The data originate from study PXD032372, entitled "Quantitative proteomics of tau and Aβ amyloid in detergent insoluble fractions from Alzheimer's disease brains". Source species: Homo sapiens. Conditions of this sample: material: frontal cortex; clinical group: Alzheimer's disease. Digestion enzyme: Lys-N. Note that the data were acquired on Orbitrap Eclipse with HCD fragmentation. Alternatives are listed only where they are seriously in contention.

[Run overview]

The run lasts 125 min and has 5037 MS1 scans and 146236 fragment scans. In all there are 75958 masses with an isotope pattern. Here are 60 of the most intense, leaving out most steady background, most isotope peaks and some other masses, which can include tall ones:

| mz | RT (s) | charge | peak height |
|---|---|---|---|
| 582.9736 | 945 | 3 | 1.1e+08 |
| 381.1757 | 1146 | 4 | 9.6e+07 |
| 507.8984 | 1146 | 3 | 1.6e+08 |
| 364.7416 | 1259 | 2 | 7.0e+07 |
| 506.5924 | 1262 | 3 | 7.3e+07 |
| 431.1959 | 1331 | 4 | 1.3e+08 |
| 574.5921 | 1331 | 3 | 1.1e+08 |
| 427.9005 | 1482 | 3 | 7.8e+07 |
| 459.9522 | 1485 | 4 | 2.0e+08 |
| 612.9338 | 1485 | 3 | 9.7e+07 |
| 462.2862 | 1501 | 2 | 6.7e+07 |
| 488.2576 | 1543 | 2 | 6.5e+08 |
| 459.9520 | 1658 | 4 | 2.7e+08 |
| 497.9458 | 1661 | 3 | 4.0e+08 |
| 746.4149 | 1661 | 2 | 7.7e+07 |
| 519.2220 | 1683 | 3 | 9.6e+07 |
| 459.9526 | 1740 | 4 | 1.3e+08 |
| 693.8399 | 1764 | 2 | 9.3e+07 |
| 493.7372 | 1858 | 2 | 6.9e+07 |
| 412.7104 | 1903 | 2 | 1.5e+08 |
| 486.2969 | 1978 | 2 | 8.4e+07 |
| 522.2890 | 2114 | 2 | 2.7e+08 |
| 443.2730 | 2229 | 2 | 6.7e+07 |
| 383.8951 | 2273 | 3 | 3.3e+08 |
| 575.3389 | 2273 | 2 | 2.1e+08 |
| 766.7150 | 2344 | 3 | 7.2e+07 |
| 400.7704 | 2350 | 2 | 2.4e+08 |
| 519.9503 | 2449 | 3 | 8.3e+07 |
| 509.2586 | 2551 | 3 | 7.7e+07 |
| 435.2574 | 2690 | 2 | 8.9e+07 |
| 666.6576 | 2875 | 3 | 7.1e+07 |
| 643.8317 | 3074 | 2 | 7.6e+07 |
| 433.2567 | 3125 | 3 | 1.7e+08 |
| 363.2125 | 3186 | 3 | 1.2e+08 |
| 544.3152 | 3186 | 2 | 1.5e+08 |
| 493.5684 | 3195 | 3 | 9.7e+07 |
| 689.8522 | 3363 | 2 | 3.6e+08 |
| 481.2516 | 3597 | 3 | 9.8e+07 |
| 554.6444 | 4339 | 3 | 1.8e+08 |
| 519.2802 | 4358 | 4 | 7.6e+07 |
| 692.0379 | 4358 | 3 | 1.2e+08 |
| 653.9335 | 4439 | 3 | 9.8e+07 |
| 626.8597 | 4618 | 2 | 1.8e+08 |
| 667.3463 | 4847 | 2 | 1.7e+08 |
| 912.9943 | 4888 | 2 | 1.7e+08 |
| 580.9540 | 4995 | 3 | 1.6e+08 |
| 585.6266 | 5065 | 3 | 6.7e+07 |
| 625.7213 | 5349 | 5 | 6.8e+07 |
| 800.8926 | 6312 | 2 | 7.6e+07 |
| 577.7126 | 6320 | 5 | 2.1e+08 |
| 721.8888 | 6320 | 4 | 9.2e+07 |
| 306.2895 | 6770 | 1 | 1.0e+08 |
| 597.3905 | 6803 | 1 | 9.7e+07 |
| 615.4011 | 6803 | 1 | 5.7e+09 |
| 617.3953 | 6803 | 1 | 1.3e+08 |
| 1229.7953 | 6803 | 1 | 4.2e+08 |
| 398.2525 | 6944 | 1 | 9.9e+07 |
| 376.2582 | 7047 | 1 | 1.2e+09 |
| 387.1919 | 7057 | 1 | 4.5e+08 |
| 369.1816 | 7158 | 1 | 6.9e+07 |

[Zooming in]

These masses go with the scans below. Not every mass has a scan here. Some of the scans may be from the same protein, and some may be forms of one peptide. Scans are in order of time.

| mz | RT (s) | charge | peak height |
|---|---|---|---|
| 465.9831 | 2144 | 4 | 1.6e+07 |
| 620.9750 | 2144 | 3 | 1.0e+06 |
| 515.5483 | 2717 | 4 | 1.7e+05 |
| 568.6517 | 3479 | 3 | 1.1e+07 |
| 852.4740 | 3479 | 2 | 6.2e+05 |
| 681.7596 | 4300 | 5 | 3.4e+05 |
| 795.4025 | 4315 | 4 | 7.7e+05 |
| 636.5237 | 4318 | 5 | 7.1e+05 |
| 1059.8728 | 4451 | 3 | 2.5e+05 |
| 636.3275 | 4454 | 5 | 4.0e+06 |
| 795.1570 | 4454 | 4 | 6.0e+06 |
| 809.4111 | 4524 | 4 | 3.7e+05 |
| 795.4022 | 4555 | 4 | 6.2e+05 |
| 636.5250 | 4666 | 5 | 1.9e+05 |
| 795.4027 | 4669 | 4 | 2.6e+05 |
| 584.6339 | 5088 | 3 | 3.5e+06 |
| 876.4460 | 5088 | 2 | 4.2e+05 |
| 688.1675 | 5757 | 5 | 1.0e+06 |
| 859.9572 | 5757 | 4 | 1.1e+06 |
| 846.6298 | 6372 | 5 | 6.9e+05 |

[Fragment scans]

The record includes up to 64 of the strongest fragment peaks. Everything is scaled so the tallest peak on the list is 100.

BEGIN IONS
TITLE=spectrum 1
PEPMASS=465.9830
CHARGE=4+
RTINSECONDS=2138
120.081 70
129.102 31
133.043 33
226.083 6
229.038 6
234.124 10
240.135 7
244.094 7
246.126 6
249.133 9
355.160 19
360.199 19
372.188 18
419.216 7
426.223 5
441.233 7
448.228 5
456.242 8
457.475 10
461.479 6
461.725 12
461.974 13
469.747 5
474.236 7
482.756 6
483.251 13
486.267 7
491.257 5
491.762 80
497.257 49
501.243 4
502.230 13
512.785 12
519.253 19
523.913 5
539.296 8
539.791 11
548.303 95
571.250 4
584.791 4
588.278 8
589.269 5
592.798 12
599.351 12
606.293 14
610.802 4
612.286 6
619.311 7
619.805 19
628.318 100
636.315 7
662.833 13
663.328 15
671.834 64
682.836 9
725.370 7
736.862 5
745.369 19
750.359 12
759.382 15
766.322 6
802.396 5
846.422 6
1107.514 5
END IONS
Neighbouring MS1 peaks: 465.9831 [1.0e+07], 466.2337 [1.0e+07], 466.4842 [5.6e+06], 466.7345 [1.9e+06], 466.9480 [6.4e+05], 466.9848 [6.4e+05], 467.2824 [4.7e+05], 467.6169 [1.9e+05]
Likeliest peptide: KENFSC[+57.0215]LTRLDHNRA
Confidence: 0.99
From: Malate dehydrogenase, cytoplasmic (MDH1, P40925)
Assigned peaks:
y3 360.199
y4 497.257
y4++ 249.133
y5 612.286
y6 725.370
y7++ 441.233
y8++ 491.762
y9++ 548.303
y10++ 628.318
y10+++ 419.216
y11++ 671.834
y11+++ 448.228
y12++ 745.369
y13++ 802.396
b3 372.188
b4 519.253
b5 606.293
b6 766.322
b11++ 682.836
b12+++ 501.243
y8-H2O++ 482.756
y8-NH3++ 483.251
y9-H2O++ 539.296
y9-NH3++ 539.791
y10-H2O++ 619.311
y10-NH3++ 619.805
y11-H2O++ 662.833
y11-NH3++ 663.328
y12-NH3++ 736.862
b2-H2O 240.135
b3-NH3 355.160
b4-NH3 502.230
b5-H2O 588.278
b5-NH3 589.269
prec-H2O++++ 461.479
prec-NH3++++ 461.725
internal EN-H2O 226.083
internal EN 244.094
internal TRLD 486.267
imm(F) 120.081
imm(C(cam)) 133.043
prec-NH3++++ isotope 461.974

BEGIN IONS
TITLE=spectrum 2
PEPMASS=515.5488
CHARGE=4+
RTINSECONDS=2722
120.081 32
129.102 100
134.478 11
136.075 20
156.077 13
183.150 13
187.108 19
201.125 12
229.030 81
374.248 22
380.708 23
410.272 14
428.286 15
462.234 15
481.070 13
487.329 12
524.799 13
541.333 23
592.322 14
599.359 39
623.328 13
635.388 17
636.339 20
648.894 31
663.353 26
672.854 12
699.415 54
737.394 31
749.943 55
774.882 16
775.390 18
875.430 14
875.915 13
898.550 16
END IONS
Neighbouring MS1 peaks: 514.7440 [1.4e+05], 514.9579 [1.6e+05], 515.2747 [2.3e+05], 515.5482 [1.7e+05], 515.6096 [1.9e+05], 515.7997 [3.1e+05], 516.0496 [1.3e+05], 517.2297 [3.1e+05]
Likeliest peptide: KGEFVTTVQQRGAAVIKAR
Confidence: 0.90
From: Malate dehydrogenase, cytoplasmic (MDH1, P40925)
Assigned peaks:
y3 374.248
y4 487.329
y11++ 599.359
y12++ 648.894
y13++ 699.415
y14++ 749.943
b4 462.234
b14++ 737.394
imm(F) 120.081

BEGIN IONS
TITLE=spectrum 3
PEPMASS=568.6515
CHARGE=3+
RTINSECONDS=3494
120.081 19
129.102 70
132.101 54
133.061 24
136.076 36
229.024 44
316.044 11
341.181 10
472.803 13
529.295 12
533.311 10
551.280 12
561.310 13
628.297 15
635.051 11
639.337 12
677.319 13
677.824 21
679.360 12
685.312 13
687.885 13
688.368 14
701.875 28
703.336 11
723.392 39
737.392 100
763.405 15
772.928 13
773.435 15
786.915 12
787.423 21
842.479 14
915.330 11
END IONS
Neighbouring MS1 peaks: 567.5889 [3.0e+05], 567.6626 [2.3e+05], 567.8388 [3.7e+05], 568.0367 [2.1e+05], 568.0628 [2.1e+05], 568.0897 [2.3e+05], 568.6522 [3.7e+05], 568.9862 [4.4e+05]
Likeliest peptide: KGEFVTTVQQRGAAVI
Confidence: 0.90
From: Malate dehydrogenase, cytoplasmic (MDH1, P40925)
Assigned peaks:
y1 132.101
y8 842.479
b5 561.310
b7 763.405
b13++ 701.875
b14++ 737.392
b15++ 786.915
b10-NH3++ 551.280
a5 533.311
imm(F) 120.081
b15++ isotope 787.423

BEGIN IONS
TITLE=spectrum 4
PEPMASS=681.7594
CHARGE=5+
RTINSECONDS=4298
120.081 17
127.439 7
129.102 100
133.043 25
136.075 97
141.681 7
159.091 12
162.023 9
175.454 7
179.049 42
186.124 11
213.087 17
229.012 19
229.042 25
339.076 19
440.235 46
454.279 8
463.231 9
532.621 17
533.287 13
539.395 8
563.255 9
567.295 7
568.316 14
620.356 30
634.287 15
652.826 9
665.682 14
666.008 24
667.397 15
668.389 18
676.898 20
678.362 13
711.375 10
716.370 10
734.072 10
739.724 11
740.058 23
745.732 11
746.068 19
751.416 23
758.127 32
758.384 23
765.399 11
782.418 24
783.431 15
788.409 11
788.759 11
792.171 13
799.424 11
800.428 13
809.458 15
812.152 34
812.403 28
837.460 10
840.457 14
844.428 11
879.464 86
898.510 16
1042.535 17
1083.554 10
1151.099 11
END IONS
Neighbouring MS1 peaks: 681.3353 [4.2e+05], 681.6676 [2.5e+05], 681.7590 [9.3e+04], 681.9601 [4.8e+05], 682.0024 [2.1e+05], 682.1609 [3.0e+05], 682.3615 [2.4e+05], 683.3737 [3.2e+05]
Likeliest peptide: KLGVTANDVKNVIIWGNHSSTQYPDVNHAKV
Confidence: 0.90
From: Malate dehydrogenase, cytoplasmic (MDH1, P40925)
Assigned peaks:
y4 454.279
y5 568.316
y6 667.397
y7 782.418
y8 879.464
y8++ 440.235
y9 1042.535
y19++ 1083.554
b8 799.424
b9 898.510
b12++ 620.356
b13++ 676.898
b21+++ 745.732
b22+++ 788.409
y7-NH3 765.399
b13-NH3++ 668.389
prec-NH3^5 678.362
internal PDVNH 563.255
imm(Y) 136.075
imm(W) 159.091
b21+++ isotope 746.068

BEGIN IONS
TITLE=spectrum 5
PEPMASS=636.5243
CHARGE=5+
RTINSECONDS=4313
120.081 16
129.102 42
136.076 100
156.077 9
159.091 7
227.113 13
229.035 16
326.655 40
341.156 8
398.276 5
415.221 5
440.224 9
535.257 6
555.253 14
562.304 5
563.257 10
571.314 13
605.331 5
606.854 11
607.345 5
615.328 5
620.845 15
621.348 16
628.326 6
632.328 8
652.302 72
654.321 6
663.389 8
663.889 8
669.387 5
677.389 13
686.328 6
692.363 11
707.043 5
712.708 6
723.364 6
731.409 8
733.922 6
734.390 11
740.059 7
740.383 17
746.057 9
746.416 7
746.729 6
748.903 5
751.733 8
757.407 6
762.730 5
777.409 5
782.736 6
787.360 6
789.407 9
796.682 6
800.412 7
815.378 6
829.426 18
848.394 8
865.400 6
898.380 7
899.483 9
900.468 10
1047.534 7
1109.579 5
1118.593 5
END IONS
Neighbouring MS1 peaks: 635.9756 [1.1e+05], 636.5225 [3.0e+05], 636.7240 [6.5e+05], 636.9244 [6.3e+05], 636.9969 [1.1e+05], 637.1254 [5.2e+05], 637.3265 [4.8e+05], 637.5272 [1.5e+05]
Likeliest peptide: KLGVTAN[+0.9840]DVKNVIIWGNHSSTQYPDVNHA
Confidence: 0.95
From: Malate dehydrogenase, cytoplasmic (MDH1, P40925)
Assigned peaks:
y2 227.113
y3 341.156
y4 440.224
y5 555.253
y6 652.302
y6++ 326.655
b4 398.276
b8 800.412
b9 899.483
b11++ 571.314
b12++ 620.845
b13++ 677.389
b21++ 1118.593
b21+++ 746.057
b11-H2O++ 562.304
b21-H2O++ 1109.579
internal PDVNH 563.257
imm(Y) 136.076
imm(W) 159.091
b12++ isotope 621.348

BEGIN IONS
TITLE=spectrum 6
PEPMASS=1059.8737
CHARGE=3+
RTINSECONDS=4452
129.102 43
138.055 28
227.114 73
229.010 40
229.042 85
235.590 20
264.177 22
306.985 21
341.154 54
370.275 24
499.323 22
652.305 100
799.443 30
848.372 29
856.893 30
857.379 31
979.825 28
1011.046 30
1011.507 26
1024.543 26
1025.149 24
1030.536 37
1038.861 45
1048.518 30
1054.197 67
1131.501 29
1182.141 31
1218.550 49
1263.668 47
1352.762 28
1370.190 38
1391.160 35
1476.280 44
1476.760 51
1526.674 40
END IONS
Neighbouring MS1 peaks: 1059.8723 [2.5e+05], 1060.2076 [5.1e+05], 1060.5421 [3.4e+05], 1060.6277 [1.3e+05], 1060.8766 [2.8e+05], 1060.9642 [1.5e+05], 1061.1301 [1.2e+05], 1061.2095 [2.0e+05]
Compared with scan 5, the neutral mass is about 0.99 Da lighter. The peaks in common include scan 5's y2, y3 and y6. Shifted by that mass: scan 5's b8 to 799.443.
Likeliest peptide: KLGVTANDVKNVIIWGNHSSTQYPDVNHA
Confidence: 0.90
From: Malate dehydrogenase, cytoplasmic (MDH1, P40925)
Assigned peaks:
y2 227.114
y3 341.154
y6 652.305
y10 1131.501
y11 1218.550
y14 1526.674
y15++ 856.893
b5 499.323
b8 799.443
b22++ 1182.141
b23++ 1263.668
b27++ 1476.280
y15-NH3++ 848.372
prec-NH3+++ 1054.197

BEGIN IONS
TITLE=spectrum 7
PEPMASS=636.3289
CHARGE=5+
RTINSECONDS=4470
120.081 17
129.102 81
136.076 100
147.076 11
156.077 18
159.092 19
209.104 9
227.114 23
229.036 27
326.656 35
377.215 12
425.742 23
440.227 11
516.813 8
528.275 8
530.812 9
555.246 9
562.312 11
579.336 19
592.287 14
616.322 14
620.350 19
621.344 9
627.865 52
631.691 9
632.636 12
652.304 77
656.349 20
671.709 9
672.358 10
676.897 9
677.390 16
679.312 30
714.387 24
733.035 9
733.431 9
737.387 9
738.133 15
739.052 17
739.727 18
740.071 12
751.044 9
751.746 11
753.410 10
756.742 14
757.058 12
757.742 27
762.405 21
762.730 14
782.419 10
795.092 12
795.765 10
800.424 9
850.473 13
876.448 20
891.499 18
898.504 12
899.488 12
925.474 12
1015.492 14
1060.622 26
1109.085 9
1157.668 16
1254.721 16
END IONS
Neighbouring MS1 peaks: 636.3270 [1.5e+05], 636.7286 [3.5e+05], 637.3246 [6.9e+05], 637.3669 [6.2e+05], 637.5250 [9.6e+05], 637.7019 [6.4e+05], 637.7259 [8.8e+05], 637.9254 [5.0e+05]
Compared with scan 5, this peptide measures about 0.98 Da lighter. Recurring here: that scan's y2, y4, y5, y6 and y6++. Shifted by that mass, divided by the ion's charge: scan 5's b9 to 898.504, b12++ to 620.350, b13++ to 676.897.
Likeliest peptide: KLGVTANDVKNVIIWGNHSSTQYPDVNHA
Confidence: 0.90
From: Malate dehydrogenase, cytoplasmic (MDH1, P40925)
Assigned peaks:
y2 227.114
y4 440.227
y5 555.246
y6 652.304
y6++ 326.656
b9 898.504
b12++ 620.350
b13++ 676.897
b14++ 733.431
y2-H2O 209.104
b8-NH3 782.419
b11-NH3++ 562.312
b21-H2O++ 1109.085
imm(Y) 136.076
imm(W) 159.092

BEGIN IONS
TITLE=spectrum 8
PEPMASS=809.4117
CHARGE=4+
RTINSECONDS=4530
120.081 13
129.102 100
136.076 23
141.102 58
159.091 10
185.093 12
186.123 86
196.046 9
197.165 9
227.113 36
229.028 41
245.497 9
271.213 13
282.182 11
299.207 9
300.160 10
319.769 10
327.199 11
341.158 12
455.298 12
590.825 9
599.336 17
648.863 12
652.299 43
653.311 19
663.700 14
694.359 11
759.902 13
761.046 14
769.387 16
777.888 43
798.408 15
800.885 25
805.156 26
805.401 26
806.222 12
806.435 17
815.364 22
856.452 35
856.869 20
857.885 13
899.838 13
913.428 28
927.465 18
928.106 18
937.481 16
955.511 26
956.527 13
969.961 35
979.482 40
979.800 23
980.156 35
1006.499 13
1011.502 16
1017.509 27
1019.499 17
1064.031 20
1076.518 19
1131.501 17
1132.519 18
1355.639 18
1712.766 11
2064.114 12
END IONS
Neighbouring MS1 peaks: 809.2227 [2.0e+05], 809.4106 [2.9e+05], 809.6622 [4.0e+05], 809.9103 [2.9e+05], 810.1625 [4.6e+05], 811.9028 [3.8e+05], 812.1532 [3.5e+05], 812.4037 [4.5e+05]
Relative to scan 7, the neutral mass is about 57.01 Da heavier. Shared peaks include scan 7's y2 and y6. Shifted by that mass, divided by the ion's charge: scan 7's b9 to 955.511, b12++ to 648.863.
Likeliest peptide: [+57.0215]-KLGVTANDVKNVIIWGNHSSTQYPDVNHA
Confidence: 0.60
Competing matches: K[+57.0215]LGVTANDVKNVIIWGNHSSTQYPDVNHA - 0.20
The site of the modification is ambiguous.
From: Malate dehydrogenase, cytoplasmic (MDH1, P40925), if the peptide is right
Assigned peaks under the best match:
y2 227.113
y3 341.158
y6 652.299
y7 815.364
y10 1131.501
y15 1712.766
y15++ 856.869
y16++ 913.428
y17++ 969.961
y18++ 1019.499
y19++ 1076.518
y25+++ 927.465
y27+++ 979.482
b1 186.123
b2 299.207
b4 455.298
b8 856.452
b9 955.511
b11++ 599.336
b12++ 648.863
b2-NH3 282.182
b2-H2O++ 141.102
b11-NH3++ 590.825
a2 271.213
prec-NH3++++ 805.156
imm(Y) 136.076
imm(W) 159.091
prec-NH3++++ isotope 805.401

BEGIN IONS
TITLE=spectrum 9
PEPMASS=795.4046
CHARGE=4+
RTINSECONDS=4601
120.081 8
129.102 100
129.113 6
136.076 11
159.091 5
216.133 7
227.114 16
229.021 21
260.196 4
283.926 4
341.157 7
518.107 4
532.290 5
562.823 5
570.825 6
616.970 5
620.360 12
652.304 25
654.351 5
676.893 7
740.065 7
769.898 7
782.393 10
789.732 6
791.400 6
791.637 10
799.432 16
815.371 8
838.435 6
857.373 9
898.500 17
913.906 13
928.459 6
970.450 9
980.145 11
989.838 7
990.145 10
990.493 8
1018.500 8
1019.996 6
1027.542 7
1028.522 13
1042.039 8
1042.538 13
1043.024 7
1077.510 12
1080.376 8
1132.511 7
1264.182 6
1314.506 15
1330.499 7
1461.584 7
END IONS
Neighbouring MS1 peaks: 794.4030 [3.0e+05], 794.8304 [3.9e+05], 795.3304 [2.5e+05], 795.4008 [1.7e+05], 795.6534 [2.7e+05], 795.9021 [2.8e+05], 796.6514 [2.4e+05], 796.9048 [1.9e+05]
Same neutral mass as scan 5, at another charge, but 5 min later. A modification may sit on another residue here, which would move the fragments between the two sites. The peaks in common include scan 5's y2, y3 and y6.
Likeliest peptide: KLGVTANDVKNVIIWGN[+0.9840]HSSTQYPDVNHA
Confidence: 0.55
Competing matches: KLGVTANDVKNVIIWGNHSSTQ[+0.9840]YPDVNHA - 0.30
The site of the modification is ambiguous.
From: Malate dehydrogenase, cytoplasmic (MDH1, P40925)
Assigned peaks under the best match:
y2 227.114
y3 341.157
y6 652.304
y7 815.371
y15++ 857.373
y16++ 913.906
y17++ 970.450
y18++ 1019.996
b8 799.432
b9 898.500
b11++ 570.825
b12++ 620.360
b13++ 676.893
b18+++ 654.351
b8-NH3 782.393
imm(Y) 136.076
imm(W) 159.091

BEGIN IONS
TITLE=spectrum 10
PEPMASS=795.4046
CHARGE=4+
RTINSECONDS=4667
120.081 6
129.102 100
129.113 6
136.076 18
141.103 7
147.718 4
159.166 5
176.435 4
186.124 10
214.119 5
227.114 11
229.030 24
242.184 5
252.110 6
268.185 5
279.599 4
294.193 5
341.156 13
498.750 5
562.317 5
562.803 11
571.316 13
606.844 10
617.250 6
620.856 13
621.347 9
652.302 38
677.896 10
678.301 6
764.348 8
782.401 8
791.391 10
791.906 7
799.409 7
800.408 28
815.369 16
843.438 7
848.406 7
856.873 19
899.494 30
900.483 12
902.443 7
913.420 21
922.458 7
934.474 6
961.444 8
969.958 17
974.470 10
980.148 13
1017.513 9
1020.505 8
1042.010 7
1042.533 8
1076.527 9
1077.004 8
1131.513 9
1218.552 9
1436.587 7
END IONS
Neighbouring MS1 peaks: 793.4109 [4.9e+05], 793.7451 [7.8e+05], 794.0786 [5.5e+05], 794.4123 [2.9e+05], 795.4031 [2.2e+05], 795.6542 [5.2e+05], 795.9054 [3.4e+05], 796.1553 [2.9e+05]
The same neutral mass as scan 5, in a different charge state, but 6 min later. Recurring here: scan 5's b8, b9, b11++, b12++, y2, y3 and y6.
Likeliest peptide: KLGVTAN[+0.9840]DVKNVIIWGNHSSTQYPDVNHA
Confidence: 0.90
From: Malate dehydrogenase, cytoplasmic (MDH1, P40925)
Assigned peaks:
y2 227.114
y3 341.156
y6 652.302
y7 815.369
y10 1131.513
y11 1218.552
y12++ 678.301
y15++ 856.873
y16++ 913.420
y17++ 969.958
y19++ 1076.527
y28+++ 1017.513
b2 242.184
b8 800.408
b9 899.494
b11++ 571.316
b12++ 620.856
y17-NH3++ 961.444
b3-H2O++ 141.103
b8-H2O 782.401
b11-H2O++ 562.317
b11-NH3++ 562.803
internal NV-CO 186.124
internal NV 214.119
internal NH 252.110
imm(Y) 136.076

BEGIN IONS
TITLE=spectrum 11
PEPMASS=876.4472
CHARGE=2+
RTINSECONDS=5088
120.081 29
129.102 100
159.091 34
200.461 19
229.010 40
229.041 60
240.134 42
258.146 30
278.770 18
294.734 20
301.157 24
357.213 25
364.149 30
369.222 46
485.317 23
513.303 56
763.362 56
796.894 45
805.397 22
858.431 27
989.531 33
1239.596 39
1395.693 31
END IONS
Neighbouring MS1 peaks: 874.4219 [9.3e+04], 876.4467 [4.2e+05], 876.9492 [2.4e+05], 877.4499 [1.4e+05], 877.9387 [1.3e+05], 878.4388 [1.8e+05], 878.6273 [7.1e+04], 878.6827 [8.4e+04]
Likeliest peptide: KEVGVYEALKDDSWL
Confidence: 0.90
From: Malate dehydrogenase, cytoplasmic (MDH1, P40925)
Assigned peaks:
y6 763.362
y10 1239.596
y12 1395.693
b2 258.146
b3 357.213
b5 513.303
b7 805.397
b9 989.531
b2-H2O 240.134
b8-H2O 858.431
internal YEA 364.149
imm(W) 159.091

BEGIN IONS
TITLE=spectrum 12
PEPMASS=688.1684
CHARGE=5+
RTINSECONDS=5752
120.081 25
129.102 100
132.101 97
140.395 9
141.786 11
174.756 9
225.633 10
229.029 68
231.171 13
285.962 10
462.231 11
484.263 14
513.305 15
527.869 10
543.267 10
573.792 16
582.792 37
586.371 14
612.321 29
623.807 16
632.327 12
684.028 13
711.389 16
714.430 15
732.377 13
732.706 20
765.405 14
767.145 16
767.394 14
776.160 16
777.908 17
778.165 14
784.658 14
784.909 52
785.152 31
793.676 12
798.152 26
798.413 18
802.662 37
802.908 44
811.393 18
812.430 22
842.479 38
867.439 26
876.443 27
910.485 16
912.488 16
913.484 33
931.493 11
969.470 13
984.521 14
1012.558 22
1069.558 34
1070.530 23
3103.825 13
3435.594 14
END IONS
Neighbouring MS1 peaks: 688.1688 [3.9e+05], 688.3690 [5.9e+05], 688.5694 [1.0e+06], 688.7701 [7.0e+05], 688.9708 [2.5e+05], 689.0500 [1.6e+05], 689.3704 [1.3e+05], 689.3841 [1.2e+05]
Likeliest peptide: KEVGVYEALKDDSWLKGEFVTTVQQRGAAVI
Confidence: 0.90
From: Malate dehydrogenase, cytoplasmic (MDH1, P40925)
Assigned peaks:
y1 132.101
y2 231.171
y6 586.371
y7 714.430
y8 842.479
b5 513.305
b8 876.443
b15++ 867.439
b16++ 931.493
b19+++ 732.377
b20+++ 765.405
b29+++ 1069.558
imm(F) 120.081
b19+++ isotope 732.706

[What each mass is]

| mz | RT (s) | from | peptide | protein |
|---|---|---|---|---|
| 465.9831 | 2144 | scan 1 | KENFSC[+57.0215]LTRLDHNRA | MDH1 |
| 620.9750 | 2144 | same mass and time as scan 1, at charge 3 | KENFSC[+57.0215]LTRLDHNRA | MDH1 |
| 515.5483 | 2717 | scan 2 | KGEFVTTVQQRGAAVIKAR | MDH1 |
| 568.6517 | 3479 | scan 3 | KGEFVTTVQQRGAAVI | MDH1 |
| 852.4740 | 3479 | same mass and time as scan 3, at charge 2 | KGEFVTTVQQRGAAVI | MDH1 |
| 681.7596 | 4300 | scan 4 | KLGVTANDVKNVIIWGNHSSTQYPDVNHAKV | MDH1 |
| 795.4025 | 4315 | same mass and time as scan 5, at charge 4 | KLGVTAN[+0.9840]DVKNVIIWGNHSSTQYPDVNHA | MDH1 |
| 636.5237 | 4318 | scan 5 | KLGVTAN[+0.9840]DVKNVIIWGNHSSTQYPDVNHA | MDH1 |
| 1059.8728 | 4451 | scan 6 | KLGVTANDVKNVIIWGNHSSTQYPDVNHA | MDH1 |
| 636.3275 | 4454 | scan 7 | KLGVTANDVKNVIIWGNHSSTQYPDVNHA | MDH1 |
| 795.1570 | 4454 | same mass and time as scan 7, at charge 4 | KLGVTANDVKNVIIWGNHSSTQYPDVNHA | MDH1 |
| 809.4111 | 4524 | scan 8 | [+57.0215]-KLGVTANDVKNVIIWGNHSSTQYPDVNHA (uncertain) | MDH1, if the peptide is right |
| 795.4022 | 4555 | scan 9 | KLGVTANDVKNVIIWGN[+0.9840]HSSTQYPDVNHA (site uncertain) | MDH1 |
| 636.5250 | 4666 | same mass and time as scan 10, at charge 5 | KLGVTAN[+0.9840]DVKNVIIWGNHSSTQYPDVNHA | MDH1 |
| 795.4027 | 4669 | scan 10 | KLGVTAN[+0.9840]DVKNVIIWGNHSSTQYPDVNHA | MDH1 |
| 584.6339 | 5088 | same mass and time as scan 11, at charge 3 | KEVGVYEALKDDSWL | MDH1 |
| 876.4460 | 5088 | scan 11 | KEVGVYEALKDDSWL | MDH1 |
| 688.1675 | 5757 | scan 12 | KEVGVYEALKDDSWLKGEFVTTVQQRGAAVI | MDH1 |
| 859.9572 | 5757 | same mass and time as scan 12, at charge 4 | KEVGVYEALKDDSWLKGEFVTTVQQRGAAVI | MDH1 |
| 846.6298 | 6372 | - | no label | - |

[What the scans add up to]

- Scans 1, 2, 3, 4, 5, 6, 7, 9, 10, 11 and 12: 7 peptides of Malate dehydrogenase, cytoplasmic (MDH1, P40925). These scans cover residues 149-163, 170-200 and 205-238 of its 334 residues. Scan 8 may belong here too.